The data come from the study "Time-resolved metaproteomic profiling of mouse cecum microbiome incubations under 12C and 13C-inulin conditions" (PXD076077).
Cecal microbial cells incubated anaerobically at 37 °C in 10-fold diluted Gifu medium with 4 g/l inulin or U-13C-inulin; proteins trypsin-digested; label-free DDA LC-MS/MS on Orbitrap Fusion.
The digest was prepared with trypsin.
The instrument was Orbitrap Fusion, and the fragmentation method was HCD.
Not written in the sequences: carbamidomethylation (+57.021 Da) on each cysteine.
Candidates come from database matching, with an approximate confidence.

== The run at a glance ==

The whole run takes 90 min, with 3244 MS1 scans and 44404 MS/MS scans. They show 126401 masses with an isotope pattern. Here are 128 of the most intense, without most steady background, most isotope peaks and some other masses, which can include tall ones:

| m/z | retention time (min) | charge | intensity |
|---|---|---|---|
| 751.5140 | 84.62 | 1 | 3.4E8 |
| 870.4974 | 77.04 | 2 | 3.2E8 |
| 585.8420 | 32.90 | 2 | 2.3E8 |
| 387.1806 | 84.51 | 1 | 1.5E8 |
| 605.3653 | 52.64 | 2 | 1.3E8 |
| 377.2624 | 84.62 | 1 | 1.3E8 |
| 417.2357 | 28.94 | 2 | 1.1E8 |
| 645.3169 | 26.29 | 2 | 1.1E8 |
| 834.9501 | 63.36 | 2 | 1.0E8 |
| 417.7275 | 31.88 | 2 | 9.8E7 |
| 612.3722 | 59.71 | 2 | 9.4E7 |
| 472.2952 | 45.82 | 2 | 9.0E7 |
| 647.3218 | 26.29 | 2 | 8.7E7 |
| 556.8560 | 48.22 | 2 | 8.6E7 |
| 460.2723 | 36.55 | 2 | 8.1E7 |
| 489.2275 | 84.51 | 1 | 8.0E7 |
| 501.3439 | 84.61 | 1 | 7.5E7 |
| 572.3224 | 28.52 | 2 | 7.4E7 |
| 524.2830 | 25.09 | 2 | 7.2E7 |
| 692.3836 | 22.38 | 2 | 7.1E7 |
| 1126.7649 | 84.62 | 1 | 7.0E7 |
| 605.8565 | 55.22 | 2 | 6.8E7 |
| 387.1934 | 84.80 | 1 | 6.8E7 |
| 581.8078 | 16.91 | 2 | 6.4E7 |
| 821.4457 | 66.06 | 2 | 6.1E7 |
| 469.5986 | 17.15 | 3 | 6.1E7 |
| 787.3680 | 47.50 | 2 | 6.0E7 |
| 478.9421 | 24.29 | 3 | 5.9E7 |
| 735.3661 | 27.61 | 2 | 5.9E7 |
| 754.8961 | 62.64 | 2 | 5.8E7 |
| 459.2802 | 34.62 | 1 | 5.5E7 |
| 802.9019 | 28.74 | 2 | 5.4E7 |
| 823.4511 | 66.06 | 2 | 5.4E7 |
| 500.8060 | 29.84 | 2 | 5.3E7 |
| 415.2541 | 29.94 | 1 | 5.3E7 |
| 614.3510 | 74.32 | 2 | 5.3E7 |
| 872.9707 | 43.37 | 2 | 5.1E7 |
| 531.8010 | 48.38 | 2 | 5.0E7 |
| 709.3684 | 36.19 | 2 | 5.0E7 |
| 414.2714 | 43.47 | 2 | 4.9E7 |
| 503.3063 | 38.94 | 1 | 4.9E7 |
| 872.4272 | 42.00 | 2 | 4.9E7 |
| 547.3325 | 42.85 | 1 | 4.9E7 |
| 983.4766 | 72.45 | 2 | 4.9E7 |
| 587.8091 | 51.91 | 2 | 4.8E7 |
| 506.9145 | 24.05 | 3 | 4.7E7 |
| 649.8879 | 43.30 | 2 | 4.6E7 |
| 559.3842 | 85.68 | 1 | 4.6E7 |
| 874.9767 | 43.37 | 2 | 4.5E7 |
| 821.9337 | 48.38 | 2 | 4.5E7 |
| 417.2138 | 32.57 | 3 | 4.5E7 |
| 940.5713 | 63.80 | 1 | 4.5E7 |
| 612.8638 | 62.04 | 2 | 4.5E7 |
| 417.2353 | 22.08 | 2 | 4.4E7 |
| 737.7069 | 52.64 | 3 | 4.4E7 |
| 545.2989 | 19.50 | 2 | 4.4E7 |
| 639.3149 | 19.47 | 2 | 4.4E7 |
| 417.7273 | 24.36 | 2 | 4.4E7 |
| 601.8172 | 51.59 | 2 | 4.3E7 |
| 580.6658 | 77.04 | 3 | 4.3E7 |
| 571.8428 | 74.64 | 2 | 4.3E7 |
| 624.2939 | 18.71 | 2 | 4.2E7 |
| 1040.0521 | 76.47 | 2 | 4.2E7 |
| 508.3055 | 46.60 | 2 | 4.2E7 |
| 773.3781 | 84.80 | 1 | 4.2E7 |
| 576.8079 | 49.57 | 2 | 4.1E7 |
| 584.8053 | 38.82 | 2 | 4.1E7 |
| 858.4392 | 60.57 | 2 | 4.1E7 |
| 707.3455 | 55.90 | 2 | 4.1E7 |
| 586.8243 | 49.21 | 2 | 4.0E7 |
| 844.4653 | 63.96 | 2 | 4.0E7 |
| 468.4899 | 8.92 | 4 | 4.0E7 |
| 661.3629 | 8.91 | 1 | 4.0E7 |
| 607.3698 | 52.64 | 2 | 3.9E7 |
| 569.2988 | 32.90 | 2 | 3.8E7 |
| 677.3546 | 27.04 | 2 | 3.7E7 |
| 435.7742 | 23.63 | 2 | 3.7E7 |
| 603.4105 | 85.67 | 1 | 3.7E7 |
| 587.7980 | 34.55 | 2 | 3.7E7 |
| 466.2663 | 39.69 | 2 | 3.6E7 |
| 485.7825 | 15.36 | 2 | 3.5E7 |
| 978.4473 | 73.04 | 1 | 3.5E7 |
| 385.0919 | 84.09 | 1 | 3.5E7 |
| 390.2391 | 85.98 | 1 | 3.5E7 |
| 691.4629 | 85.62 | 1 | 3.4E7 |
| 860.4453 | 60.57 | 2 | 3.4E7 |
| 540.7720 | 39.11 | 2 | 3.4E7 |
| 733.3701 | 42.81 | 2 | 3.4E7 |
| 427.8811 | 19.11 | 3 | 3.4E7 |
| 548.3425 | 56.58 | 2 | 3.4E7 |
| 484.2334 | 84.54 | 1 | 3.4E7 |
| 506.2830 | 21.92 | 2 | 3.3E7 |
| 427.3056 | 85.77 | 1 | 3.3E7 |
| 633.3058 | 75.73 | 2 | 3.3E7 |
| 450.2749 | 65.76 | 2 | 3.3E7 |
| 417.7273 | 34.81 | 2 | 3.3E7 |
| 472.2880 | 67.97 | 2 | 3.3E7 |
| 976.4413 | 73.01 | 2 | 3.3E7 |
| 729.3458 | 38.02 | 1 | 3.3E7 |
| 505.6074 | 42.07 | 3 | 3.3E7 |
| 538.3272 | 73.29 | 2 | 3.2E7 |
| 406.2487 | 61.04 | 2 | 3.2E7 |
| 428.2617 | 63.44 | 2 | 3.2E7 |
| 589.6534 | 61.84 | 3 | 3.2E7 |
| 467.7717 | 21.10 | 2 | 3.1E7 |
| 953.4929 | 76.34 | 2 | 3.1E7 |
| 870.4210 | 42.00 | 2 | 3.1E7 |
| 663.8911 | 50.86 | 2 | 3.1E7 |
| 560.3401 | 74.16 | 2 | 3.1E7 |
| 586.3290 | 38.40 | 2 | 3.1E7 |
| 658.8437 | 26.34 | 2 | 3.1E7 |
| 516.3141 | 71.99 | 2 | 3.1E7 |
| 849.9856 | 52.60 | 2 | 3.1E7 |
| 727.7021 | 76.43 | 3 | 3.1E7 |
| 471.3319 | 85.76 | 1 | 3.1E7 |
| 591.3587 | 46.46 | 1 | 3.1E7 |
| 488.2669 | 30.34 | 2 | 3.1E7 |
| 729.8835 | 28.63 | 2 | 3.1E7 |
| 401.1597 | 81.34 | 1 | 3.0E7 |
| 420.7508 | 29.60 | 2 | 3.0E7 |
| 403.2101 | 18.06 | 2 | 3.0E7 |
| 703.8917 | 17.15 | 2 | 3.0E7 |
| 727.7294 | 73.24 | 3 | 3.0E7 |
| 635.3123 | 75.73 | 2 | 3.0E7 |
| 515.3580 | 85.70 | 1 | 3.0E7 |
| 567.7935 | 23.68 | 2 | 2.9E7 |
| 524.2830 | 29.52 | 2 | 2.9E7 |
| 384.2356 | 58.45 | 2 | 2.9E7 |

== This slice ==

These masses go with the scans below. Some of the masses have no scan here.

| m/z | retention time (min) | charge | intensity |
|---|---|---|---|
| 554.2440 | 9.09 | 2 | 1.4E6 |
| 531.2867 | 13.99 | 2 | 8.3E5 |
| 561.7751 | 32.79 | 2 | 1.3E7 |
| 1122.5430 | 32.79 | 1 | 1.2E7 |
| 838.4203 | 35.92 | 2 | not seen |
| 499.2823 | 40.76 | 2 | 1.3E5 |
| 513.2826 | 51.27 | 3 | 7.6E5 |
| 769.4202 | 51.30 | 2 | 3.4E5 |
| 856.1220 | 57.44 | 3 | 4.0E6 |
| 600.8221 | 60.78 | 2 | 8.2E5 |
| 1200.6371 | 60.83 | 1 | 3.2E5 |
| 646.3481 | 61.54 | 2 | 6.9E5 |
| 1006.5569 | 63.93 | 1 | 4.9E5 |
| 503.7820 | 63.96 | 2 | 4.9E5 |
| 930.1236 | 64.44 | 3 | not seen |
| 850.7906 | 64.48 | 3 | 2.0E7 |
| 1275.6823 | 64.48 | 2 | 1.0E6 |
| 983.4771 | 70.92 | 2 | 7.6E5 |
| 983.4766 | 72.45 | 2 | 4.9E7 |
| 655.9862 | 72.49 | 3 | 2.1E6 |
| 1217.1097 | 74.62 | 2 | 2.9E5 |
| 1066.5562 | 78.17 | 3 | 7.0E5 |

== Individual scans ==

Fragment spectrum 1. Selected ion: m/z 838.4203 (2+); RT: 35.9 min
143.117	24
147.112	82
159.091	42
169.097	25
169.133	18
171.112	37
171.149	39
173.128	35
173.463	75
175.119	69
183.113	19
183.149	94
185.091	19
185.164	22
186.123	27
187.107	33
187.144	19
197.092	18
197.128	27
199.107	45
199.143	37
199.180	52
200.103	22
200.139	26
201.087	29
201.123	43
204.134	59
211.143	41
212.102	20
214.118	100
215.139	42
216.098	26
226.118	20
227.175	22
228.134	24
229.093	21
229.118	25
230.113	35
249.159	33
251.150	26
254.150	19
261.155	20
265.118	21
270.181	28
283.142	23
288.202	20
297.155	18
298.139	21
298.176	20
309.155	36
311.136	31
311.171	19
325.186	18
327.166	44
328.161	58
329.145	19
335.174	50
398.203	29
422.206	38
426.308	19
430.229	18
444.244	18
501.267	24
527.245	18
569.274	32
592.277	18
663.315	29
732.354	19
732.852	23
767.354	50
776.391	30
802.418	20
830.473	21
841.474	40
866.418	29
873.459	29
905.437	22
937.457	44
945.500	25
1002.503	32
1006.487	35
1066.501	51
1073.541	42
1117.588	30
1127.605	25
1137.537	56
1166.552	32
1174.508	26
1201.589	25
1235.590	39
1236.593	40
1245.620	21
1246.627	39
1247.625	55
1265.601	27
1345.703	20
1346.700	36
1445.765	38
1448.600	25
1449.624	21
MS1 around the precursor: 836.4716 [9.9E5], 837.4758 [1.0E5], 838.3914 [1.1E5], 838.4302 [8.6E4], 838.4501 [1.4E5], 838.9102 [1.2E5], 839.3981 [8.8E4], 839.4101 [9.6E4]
Peptide call: VNNLTQTELAEQMGK
Posterior probability: 99%
Peak assignments: 147.11 y1; 186.12 a2; 187.11 y2-NH3; 197.09 b2-NH3; 204.13 y2; 214.12 b2; 311.14 b3-NH3; 328.16 b3; 335.17 y3; 592.28 y5; 663.32 y6; 776.39 y7; 905.44 y8; 1006.49 y9; 1235.59 y11; 1236.59 y11 13C

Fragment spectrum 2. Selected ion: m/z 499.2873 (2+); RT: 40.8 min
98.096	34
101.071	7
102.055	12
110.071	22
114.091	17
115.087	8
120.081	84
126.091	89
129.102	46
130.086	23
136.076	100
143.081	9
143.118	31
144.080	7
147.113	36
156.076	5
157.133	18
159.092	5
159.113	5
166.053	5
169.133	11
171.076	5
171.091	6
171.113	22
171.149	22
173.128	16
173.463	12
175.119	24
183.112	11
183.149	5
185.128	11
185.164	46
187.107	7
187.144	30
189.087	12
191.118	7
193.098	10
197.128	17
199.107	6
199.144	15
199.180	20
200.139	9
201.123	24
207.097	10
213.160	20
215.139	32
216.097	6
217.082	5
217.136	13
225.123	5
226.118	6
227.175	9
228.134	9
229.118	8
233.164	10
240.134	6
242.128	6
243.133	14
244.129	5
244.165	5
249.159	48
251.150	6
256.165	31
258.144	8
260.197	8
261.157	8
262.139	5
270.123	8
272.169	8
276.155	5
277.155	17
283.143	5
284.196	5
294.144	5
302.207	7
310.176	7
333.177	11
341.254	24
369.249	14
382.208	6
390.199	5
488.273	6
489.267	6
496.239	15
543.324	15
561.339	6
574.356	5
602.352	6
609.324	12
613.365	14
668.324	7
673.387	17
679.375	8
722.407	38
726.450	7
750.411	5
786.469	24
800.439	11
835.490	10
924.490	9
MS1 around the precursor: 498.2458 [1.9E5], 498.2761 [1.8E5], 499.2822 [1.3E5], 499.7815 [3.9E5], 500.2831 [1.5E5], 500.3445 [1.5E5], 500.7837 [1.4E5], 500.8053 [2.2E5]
Peptide call: LNPALVNEK
Posterior probability: 90%
Peak assignments: 102.06 imm E; 129.10 y1-H2O; 130.09 y1-NH3; 147.11 y1; 200.14 a2; 228.13 b2; 258.14 y2-H2O; 276.16 y2; 390.20 y3; 489.27 y4; 602.35 y5; 673.39 y6

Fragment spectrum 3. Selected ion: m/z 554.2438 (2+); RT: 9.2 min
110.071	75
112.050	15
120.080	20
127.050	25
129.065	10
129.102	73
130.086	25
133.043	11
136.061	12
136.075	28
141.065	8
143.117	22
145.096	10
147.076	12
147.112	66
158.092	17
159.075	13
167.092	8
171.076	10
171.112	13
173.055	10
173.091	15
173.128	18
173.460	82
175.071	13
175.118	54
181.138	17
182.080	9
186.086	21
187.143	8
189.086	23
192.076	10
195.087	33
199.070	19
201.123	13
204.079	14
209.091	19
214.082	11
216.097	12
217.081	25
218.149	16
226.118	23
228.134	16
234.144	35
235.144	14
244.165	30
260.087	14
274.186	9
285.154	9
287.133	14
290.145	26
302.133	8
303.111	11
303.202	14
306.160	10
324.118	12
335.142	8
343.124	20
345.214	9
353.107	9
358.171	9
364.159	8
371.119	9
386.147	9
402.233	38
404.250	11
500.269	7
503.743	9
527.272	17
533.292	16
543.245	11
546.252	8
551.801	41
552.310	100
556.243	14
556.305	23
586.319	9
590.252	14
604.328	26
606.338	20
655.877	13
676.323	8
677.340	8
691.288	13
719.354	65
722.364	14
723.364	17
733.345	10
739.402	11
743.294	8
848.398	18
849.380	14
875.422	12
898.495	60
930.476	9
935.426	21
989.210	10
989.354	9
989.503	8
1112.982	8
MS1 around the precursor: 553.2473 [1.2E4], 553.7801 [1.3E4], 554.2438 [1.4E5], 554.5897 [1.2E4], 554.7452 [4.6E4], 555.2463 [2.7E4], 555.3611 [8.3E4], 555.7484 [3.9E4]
Peptide call: GDSEDAETGVK
Posterior probability: 99%
Peak assignments: 129.10 y1-H2O; 130.09 y1-NH3; 147.11 y1; 173.06 b2; 260.09 b3; 303.20 y3; 371.12 b4-H2O; 404.25 y4; 533.29 y5; 586.32 y6-H2O; 604.33 y6; 719.35 y7; 848.40 y8; 935.43 y9

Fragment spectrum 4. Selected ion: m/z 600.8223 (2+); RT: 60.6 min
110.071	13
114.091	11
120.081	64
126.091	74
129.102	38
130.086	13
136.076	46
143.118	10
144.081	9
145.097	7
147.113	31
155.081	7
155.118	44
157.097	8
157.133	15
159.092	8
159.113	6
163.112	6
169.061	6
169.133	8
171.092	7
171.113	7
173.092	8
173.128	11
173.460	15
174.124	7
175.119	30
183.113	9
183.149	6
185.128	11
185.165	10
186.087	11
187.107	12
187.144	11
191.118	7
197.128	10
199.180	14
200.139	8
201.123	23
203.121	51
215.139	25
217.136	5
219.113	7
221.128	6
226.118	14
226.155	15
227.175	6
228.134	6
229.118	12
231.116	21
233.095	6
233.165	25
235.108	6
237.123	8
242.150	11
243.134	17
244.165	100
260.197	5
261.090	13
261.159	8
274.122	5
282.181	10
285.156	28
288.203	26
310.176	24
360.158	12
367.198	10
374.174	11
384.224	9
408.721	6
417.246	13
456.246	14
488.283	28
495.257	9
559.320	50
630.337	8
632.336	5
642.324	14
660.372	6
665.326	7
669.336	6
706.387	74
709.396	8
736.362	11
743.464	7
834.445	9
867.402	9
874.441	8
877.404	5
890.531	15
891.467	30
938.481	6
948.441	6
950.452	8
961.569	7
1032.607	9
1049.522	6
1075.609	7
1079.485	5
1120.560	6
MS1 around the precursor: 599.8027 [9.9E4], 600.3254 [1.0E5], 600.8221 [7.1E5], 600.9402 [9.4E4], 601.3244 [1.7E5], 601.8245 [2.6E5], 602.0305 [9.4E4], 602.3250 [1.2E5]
Peptide call: (pyro)-QVVGQFAAEIR
Posterior probability: 99%
Peak assignments: 120.08 imm F; 175.12 y1; 183.11 a2; 282.18 a3; 285.16 internal VGQ; 288.20 y2; 310.18 b3; 367.20 b4; 384.22 internal VVGQ; 408.72 y7-H2O^2; 417.25 y3; 488.28 y4; 495.26 b5; 559.32 y5; 642.32 b6; 706.39 y6; 834.45 y7; 874.44 y8-NH3; 891.47 y8

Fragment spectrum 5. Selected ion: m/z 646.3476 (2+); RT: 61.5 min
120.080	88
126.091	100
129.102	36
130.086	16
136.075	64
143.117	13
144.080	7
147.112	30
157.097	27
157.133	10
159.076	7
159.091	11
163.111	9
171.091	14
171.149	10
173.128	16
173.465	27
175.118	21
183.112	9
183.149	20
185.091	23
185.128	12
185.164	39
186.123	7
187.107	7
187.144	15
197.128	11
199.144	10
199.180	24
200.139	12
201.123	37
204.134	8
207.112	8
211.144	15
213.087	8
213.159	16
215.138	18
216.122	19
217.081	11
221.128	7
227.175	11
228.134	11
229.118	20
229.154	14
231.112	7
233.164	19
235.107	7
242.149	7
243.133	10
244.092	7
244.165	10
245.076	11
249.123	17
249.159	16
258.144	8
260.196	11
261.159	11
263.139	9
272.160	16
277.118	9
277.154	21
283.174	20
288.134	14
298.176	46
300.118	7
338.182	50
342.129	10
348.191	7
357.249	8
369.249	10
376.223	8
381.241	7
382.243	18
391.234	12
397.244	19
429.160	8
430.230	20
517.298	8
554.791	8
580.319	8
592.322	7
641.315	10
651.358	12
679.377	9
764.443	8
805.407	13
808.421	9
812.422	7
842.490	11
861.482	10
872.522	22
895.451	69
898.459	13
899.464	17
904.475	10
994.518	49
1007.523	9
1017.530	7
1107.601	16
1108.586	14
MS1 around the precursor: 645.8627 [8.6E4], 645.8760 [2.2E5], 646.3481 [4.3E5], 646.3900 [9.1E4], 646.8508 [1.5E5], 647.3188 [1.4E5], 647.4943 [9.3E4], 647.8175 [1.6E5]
Peptide call: SPIVSEILDYR
Posterior probability: 99%
Peak assignments: 136.08 imm Y; 157.10 a2; 175.12 y1; 185.09 b2; 298.18 b3; 338.18 y2; 369.25 a4; 397.24 b4; 679.38 y5; 808.42 y6; 895.45 y7; 994.52 y8; 1107.60 y9

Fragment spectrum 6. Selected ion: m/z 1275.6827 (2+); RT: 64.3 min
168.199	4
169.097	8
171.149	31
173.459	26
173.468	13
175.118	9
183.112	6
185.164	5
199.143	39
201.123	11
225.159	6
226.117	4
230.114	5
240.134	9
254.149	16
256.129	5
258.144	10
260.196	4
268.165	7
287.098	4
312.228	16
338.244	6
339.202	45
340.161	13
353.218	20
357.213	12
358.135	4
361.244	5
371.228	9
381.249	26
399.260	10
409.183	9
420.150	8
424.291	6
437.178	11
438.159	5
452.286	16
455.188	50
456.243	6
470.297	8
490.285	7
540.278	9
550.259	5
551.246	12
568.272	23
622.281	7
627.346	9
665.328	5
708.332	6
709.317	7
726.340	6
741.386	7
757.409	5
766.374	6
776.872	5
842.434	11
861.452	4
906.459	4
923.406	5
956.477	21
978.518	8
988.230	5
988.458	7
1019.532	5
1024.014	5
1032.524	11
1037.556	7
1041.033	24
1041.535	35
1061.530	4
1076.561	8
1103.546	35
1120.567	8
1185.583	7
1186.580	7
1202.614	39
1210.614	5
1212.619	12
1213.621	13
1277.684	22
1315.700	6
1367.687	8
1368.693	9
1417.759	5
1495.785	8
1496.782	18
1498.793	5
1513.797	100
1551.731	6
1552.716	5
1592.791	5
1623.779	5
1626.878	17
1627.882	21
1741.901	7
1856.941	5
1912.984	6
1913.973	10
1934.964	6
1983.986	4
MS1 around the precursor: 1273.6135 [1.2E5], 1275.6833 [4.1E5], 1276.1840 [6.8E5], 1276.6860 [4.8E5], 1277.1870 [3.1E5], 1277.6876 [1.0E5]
Peptide call: VVISAPAGNDLPTIVFNTNHETLK
Posterior probability: 99%
Peak assignments: 169.10 internal AP; 171.15 a2; 183.11 internal IS-H2O; 199.14 b2; 201.12 internal IS; 226.12 internal PAG; 240.13 internal APA; 256.13 internal SAP; 260.20 y2; 287.10 internal GND; 312.23 b3; 340.16 internal PAGN; 358.14 internal AGND; 361.24 y3; 371.23 internal VISA; 381.25 b4-H2O; 399.26 b4; 452.29 b5-H2O; 455.19 internal PAGND; 470.30 b5; 490.29 y4; 568.27 internal PAGNDL; 627.35 y5; 741.39 y6; 757.41 y13^2; 842.43 y7; 906.46 b10-H2O; 956.48 y8; 1032.52 y19-NH3^2; 1037.56 b11; 1041.03 y19^2; 1041.54 y19^2 13C; 1076.56 y20^2; 1103.55 y9; 1185.58 y10-NH3; 1186.58 y10-NH3 13C; 1202.61 y10; 1315.70 y11; 1495.79 y13-H2O; 1496.78 y13-NH3; 1513.80 y13; 1626.88 y14; 1627.88 y14 13C; 1741.90 y15; 1912.98 y17; 1913.97 y17 13C

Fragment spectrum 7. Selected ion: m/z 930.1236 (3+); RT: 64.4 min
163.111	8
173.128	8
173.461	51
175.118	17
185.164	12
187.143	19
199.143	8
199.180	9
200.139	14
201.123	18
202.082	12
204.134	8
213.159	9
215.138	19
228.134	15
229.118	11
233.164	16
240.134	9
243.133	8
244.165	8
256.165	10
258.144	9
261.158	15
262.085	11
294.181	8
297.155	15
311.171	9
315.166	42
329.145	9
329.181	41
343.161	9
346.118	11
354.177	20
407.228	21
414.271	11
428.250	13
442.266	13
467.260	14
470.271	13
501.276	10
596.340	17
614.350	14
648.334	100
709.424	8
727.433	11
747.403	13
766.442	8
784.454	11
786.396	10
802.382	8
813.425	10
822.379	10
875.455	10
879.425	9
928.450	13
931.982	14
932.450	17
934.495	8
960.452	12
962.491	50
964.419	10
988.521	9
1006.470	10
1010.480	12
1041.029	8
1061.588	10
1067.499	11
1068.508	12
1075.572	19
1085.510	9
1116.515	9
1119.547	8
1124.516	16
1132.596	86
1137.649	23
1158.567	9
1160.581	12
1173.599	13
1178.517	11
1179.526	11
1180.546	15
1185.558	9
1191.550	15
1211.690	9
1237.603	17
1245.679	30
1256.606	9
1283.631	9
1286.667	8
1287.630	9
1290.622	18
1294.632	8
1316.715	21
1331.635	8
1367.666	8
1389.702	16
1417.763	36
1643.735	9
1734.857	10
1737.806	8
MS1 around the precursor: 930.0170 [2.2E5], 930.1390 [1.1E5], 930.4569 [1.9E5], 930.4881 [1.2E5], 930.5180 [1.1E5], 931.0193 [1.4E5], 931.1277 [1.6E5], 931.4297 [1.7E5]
Peptide call: NSIILNDVYLGDNTHIENCIVESR
Posterior probability: 45%
Could also be: NSIILNDVYIGDNTHIENCIVESR - 45%
I/L variants: identical fragment masses.
Peak assignments (best match): 175.12 y1; 202.08 b2; 297.16 b3-H2O; 315.17 b3; 428.25 b4; 822.38 y14^2; 960.45 y16^2; 1006.47 y8; 1067.50 y18^2; 1119.55 y9; 1124.52 y19^2; 1237.60 y21^2; 1256.61 y10; 1643.74 y14

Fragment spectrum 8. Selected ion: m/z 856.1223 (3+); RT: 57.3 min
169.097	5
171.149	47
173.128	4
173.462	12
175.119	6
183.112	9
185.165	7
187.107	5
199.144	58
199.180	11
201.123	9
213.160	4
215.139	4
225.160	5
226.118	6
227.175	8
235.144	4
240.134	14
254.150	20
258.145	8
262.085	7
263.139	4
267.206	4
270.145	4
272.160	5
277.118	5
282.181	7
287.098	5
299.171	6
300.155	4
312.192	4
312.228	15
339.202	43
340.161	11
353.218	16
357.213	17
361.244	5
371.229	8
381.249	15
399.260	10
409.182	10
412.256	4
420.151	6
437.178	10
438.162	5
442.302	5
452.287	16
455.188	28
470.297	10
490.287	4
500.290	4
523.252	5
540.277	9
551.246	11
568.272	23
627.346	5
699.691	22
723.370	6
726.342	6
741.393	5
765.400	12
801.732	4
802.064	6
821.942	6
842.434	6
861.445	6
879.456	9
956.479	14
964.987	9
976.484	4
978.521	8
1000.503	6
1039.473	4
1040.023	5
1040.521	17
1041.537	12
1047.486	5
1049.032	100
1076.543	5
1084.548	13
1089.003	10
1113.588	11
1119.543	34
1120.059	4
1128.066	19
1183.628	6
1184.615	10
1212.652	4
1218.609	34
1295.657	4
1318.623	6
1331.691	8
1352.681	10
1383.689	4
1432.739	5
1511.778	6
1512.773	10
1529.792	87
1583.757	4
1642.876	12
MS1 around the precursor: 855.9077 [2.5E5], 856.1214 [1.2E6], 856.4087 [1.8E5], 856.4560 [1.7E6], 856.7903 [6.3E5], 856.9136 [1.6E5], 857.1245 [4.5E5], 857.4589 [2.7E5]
Peptide call: no peptide assigned

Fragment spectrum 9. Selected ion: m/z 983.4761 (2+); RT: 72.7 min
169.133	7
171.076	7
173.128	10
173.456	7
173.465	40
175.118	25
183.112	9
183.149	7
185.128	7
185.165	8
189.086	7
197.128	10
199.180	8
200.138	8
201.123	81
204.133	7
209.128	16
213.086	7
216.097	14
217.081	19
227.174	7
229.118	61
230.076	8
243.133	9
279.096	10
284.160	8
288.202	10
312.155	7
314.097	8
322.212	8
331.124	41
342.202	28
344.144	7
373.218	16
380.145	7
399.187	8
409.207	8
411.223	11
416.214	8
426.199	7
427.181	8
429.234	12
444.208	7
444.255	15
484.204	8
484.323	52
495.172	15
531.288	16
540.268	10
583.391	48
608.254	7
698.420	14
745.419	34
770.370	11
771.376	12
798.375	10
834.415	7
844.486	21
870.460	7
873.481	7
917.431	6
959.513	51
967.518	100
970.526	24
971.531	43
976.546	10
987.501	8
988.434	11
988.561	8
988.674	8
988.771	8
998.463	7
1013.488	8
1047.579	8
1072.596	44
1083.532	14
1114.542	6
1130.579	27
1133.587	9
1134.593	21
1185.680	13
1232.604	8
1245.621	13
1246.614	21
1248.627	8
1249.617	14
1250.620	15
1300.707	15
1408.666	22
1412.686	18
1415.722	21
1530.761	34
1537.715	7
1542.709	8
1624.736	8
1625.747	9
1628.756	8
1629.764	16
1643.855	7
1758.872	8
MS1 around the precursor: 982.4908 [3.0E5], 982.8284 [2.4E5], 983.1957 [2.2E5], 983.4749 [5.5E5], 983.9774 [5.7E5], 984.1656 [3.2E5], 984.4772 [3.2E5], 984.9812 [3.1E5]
Peptide call: DLLSEYDYPGDDVPVIR
Posterior probability: 99%
Peak assignments: 175.12 y1; 201.12 a2; 229.12 b2; 288.20 y2; 312.16 internal DVP; 342.20 b3; 380.15 internal SEY; 411.22 b4-H2O; 427.18 internal DDVP; 429.23 b4; 484.20 internal PGDDV; 484.32 y4; 495.17 internal SEYD; 540.27 b5-H2O; 583.39 y5; 698.42 y6; 870.46 y8; 967.52 y9; 1130.58 y10; 1408.67 y12; 1537.72 y13; 1624.74 y14; 1625.75 y14 13C

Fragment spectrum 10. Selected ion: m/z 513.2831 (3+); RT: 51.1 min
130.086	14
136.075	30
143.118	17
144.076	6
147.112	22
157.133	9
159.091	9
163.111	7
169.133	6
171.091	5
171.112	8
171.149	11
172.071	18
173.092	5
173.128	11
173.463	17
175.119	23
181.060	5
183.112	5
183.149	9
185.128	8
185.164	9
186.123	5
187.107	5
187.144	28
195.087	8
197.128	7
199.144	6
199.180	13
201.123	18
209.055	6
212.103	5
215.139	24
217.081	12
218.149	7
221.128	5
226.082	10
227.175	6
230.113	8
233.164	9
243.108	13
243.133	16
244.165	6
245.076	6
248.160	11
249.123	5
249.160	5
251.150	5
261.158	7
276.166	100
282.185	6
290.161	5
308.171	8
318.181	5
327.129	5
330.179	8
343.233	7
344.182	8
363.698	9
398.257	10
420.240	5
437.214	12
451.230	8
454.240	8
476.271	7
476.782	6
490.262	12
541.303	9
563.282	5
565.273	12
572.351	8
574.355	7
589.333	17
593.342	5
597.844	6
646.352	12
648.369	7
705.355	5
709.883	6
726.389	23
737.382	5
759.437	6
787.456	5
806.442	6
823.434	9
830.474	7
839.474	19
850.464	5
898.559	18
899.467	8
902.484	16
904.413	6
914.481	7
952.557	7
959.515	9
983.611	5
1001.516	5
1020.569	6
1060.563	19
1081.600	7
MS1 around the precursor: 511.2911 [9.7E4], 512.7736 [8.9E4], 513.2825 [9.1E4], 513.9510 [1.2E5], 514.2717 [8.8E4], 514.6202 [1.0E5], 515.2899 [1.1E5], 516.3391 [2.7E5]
Peptide call: NGATLEILHVVDTR
Posterior probability: 99%
Peak assignments: 144.08 a2; 172.07 b2; 175.12 y1; 212.10 internal GAT-H2O; 226.08 b3-NH3; 230.11 internal GAT; 243.11 b3; 276.17 y2; 327.13 b4-NH3; 344.18 internal TLE; 363.70 y6^2; 420.24 y7^2; 451.23 internal HVVD; 476.78 y8^2; 490.26 y4; 541.30 y9^2; 589.33 y5; 597.84 y10^2; 648.37 y11^2; 726.39 y6; 839.47 y7; 952.56 y8; 1081.60 y9

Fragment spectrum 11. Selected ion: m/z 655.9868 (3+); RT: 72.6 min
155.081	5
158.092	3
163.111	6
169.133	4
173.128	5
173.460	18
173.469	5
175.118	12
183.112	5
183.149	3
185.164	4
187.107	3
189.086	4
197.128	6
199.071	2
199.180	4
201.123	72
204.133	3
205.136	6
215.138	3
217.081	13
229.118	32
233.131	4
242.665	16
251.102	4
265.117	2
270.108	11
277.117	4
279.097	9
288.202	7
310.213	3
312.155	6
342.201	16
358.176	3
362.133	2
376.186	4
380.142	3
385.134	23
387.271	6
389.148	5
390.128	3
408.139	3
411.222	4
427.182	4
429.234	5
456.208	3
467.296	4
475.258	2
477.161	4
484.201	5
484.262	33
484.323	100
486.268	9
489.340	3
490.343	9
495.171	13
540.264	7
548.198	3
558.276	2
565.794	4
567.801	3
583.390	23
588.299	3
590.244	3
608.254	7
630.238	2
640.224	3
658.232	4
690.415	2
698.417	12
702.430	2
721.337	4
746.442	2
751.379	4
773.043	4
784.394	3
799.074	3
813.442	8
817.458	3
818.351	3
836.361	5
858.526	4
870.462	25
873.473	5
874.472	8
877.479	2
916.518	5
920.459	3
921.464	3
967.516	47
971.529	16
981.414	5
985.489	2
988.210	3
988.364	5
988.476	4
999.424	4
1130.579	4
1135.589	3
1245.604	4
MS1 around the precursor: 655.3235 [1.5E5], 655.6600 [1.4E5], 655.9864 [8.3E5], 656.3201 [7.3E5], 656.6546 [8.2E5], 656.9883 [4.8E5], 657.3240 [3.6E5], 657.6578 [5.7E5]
Same neutral mass as scan 9, in a different charge state and at about the same time. The peaks in common include that scan's y1, y2, y4, y5, y6, y8, y9 and y10.
Peptide call: DLLSEYDYPGDDVPVIR
Posterior probability: 99%
Peak assignments: 155.08 internal PG; 158.09 y1-NH3; 169.13 internal VP-CO; 175.12 y1; 189.09 internal SE-CO; 197.13 internal VP; 199.07 internal SE-H2O; 201.12 a2; 217.08 internal SE; 229.12 b2; 242.67 y4^2; 251.10 internal YD-CO; 270.11 internal PGD; 279.10 internal YD; 288.20 y2; 310.21 internal PVI; 312.16 internal DVP; 342.20 b3; 362.13 internal SEY-H2O; 380.14 internal SEY; 385.13 internal PGDD; 387.27 y3; 390.13 internal EYD-H2O; 408.14 internal EYD; 411.22 b4-H2O; 427.18 internal DDVP; 429.23 b4; 467.30 y4-NH3; 475.26 y9-H2O^2; 484.20 internal PGDDV; 484.26 y9^2; 484.32 y4; 495.17 internal SEYD; 540.26 b5-H2O; 558.28 b5; 565.79 y10^2; 583.39 y5; 698.42 y6; 721.34 b6; 813.44 y7; 818.35 b7-H2O; 836.36 b7; 870.46 y8; 967.52 y9; 981.41 b8-H2O; 999.42 b8; 1130.58 y10; 1245.60 y11

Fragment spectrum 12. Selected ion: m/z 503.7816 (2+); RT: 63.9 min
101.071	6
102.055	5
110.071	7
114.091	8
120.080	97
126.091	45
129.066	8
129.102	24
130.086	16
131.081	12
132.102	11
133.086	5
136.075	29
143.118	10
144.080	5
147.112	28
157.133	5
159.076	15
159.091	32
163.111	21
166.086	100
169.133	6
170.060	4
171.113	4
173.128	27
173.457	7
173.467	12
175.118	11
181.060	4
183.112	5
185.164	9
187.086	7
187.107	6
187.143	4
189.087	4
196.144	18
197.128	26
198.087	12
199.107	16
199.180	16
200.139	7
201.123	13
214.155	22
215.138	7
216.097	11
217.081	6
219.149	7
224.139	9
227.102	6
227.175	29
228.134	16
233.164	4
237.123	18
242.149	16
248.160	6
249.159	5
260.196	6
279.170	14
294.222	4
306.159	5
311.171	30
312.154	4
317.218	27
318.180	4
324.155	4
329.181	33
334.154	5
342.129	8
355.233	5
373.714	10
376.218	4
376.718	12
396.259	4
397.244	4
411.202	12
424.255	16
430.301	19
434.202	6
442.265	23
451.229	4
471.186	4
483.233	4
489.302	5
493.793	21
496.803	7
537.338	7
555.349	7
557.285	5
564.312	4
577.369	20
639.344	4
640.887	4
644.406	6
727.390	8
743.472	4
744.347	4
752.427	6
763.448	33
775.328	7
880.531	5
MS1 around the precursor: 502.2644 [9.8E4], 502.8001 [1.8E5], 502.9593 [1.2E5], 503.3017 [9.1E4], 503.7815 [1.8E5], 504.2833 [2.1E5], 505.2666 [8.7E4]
Peptide call: INTILQSAF
Posterior probability: 99%
Peak assignments: 101.07 imm Q; 120.08 imm F; 166.09 y1; 200.14 a2; 228.13 b2; 237.12 y2; 311.17 b3-H2O; 312.15 b3-NH3; 324.16 y3; 329.18 b3; 355.23 internal ILQ; 424.26 b4-H2O; 434.20 y4-H2O; 442.27 b4; 537.34 b5-H2O; 555.35 b5; 752.43 b7-H2O

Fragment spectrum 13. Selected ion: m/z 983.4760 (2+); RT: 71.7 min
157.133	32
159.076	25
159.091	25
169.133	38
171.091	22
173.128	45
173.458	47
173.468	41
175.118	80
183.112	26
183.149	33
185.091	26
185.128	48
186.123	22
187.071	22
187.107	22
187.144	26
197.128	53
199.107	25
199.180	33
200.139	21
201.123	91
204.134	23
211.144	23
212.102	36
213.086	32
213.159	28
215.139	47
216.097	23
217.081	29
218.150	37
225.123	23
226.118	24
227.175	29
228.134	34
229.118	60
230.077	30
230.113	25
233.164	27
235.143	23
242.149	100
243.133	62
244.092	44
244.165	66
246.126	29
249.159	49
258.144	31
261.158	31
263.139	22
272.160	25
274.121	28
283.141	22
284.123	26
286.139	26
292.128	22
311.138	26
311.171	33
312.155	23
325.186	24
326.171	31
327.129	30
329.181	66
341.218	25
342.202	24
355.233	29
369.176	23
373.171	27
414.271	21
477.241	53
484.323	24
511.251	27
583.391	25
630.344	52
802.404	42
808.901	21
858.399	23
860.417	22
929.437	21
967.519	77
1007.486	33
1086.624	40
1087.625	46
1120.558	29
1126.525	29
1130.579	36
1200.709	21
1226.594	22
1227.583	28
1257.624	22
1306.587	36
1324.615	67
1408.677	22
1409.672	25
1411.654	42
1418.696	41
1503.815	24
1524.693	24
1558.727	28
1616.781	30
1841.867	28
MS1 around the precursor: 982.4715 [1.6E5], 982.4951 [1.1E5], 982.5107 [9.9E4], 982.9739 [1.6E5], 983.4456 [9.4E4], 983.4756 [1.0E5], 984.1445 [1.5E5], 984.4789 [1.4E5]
Same precursor as scan 9. Recurring here: scan 9's b2, b3, y1, y4, y5, y9, y10 and y12.
Peptide call: DLLSEYDYPGDDVPVIR
Posterior probability: 90%
Peak assignments: 175.12 y1; 201.12 a2; 229.12 b2; 342.20 b3; 484.32 y4; 583.39 y5; 860.42 y15-H2O^2; 967.52 y9; 1130.58 y10; 1408.68 y12; 1409.67 y12 13C

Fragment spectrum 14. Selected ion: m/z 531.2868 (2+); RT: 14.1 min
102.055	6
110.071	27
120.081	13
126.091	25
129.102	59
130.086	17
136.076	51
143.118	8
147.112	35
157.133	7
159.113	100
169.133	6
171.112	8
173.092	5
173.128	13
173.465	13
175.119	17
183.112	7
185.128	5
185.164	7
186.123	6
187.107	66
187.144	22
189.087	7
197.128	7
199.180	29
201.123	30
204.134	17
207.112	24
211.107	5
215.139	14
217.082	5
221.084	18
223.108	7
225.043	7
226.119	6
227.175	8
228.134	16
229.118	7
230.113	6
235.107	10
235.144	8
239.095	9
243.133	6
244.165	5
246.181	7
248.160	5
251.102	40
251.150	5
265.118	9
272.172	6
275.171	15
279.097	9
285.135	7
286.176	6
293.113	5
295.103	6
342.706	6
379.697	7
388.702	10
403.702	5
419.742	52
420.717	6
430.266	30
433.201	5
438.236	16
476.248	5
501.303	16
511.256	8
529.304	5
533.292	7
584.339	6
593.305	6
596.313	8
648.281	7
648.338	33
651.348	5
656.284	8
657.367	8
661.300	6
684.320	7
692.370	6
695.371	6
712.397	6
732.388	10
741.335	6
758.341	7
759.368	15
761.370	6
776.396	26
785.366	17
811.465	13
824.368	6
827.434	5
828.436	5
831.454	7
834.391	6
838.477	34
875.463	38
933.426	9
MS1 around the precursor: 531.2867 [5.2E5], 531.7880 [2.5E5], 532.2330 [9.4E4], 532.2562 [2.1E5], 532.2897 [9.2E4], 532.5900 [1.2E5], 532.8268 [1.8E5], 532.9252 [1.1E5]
Peptide call: SVVQM(ox)APSVK
Posterior probability: 99%
Peak assignments: 129.10 y1-H2O; 130.09 y1-NH3; 147.11 y1; 159.11 a2; 187.11 b2; 246.18 y2; 286.18 b3; 379.70 y7-H2O^2; 388.70 y7^2; 430.27 y4; 438.24 y8^2; 501.30 y5; 584.34 y6-CH4SO; 648.34 y6; 712.40 y7-CH4SO; 759.37 y7-NH3; 776.40 y7; 811.47 y8-CH4SO; 875.46 y8

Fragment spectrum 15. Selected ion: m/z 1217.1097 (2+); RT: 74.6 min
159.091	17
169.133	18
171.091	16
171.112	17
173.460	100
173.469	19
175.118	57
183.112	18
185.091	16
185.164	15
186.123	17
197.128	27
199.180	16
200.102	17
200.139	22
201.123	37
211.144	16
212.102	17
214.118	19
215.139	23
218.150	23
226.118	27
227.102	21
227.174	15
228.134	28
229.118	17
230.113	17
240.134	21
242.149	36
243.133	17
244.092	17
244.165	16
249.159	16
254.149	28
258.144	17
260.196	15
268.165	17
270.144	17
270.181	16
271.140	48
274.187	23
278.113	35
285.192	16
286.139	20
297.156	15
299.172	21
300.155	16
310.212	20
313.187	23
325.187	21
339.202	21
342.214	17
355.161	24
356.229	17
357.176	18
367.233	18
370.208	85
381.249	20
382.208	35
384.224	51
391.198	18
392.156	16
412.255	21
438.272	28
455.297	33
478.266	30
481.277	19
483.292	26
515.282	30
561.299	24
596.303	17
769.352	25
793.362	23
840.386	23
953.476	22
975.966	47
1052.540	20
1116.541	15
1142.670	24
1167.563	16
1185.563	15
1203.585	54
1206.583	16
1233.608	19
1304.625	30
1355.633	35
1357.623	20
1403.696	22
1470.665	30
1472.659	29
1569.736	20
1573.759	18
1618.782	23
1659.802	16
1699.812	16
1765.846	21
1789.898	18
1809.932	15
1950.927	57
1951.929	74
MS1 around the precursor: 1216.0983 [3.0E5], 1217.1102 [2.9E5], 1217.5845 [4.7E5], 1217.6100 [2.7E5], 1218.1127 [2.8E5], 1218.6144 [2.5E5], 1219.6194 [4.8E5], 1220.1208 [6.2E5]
Peptide call: AVAAGIPGVQVDGMDVLACYEVAK
Posterior probability: 99%
Peak assignments: 171.11 b2; 200.10 internal AAG; 200.14 y2-H2O; 201.12 y2-NH3; 218.15 y2; 242.15 b3; 254.15 internal PGV; 268.17 internal GIP; 285.19 a4; 299.17 internal VAAG; 300.16 internal EVA; 313.19 b4; 325.19 internal GIPG; 339.20 internal AGIP; 342.21 a5; 367.23 internal IPGV; 370.21 b5; 382.21 internal PGVQ; 384.22 internal GVQV; 455.30 a6; 481.28 internal PGVQV; 483.29 b6; 596.30 internal PGVQVD; 769.35 y6; 840.39 y7; 953.48 y8; 975.97 y18^2; 1052.54 y9; 1167.56 y10; 1355.63 y12; 1470.67 y13; 1569.74 y14; 1950.93 y18; 1951.93 y18 13C

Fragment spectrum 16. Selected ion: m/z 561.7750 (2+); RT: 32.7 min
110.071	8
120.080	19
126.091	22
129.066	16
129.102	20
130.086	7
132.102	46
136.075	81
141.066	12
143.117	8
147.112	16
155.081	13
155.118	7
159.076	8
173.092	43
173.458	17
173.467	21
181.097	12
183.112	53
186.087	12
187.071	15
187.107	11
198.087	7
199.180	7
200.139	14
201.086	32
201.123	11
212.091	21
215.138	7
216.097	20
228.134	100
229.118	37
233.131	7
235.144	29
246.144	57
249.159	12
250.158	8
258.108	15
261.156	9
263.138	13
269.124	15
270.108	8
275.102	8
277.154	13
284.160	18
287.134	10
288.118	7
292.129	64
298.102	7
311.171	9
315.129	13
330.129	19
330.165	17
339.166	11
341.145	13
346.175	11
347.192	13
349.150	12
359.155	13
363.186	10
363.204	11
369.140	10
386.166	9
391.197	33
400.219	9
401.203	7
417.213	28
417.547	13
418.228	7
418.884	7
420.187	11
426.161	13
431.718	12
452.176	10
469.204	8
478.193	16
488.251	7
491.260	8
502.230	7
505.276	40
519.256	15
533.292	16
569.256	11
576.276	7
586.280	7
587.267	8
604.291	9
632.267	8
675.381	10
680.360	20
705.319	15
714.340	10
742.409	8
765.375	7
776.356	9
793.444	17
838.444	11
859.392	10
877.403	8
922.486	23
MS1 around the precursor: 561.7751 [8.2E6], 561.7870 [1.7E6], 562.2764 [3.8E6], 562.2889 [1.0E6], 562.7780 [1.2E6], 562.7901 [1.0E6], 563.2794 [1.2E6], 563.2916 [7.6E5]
Peptide call: GAVYQGEATNL
Posterior probability: 99%
Peak assignments: 129.07 b2; 132.10 y1; 136.08 imm Y; 200.14 a3; 228.13 b3; 229.12 y2-NH3; 246.14 y2; 258.11 internal GEA; 269.12 internal ATN-H2O; 287.13 internal ATN; 315.13 internal QGE; 330.17 y3-NH3; 347.19 y3; 349.15 internal YQG; 359.16 internal GEAT; 363.20 a4; 386.17 internal QGEA; 391.20 b4; 400.22 y4-H2O; 401.20 y4-NH3; 418.23 y4; 478.19 internal YQGE; 491.26 a5; 502.23 b5-NH3; 519.26 b5; 576.28 b6; 586.28 y6-H2O; 587.27 y6-NH3; 604.29 y6; 705.32 b7; 714.34 y7-H2O; 776.36 b8; 859.39 b9-H2O; 877.40 b9

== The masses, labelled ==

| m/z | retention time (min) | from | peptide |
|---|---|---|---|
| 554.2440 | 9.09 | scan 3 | GDSEDAETGVK |
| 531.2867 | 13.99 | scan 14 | SVVQM(ox)APSVK |
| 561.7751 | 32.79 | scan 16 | GAVYQGEATNL |
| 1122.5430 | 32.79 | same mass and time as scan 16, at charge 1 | GAVYQGEATNL |
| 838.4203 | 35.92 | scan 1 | VNNLTQTELAEQMGK |
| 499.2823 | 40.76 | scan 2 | LNPALVNEK |
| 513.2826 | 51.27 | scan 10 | NGATLEILHVVDTR |
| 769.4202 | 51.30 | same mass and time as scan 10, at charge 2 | NGATLEILHVVDTR |
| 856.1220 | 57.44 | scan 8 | not assigned |
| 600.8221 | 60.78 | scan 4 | (pyro)-QVVGQFAAEIR |
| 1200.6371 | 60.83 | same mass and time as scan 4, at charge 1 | (pyro)-QVVGQFAAEIR |
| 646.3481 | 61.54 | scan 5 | SPIVSEILDYR |
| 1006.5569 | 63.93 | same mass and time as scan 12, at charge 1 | INTILQSAF |
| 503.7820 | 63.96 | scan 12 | INTILQSAF |
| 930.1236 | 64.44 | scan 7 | NSIILNDVYLGDNTHIENCIVESR (I or L uncertain) |
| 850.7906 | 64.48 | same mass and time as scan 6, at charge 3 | VVISAPAGNDLPTIVFNTNHETLK |
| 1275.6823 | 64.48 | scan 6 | VVISAPAGNDLPTIVFNTNHETLK |
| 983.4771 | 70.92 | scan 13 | DLLSEYDYPGDDVPVIR |
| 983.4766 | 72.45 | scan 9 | DLLSEYDYPGDDVPVIR |
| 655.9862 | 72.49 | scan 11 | DLLSEYDYPGDDVPVIR |
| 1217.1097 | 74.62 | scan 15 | AVAAGIPGVQVDGMDVLACYEVAK |
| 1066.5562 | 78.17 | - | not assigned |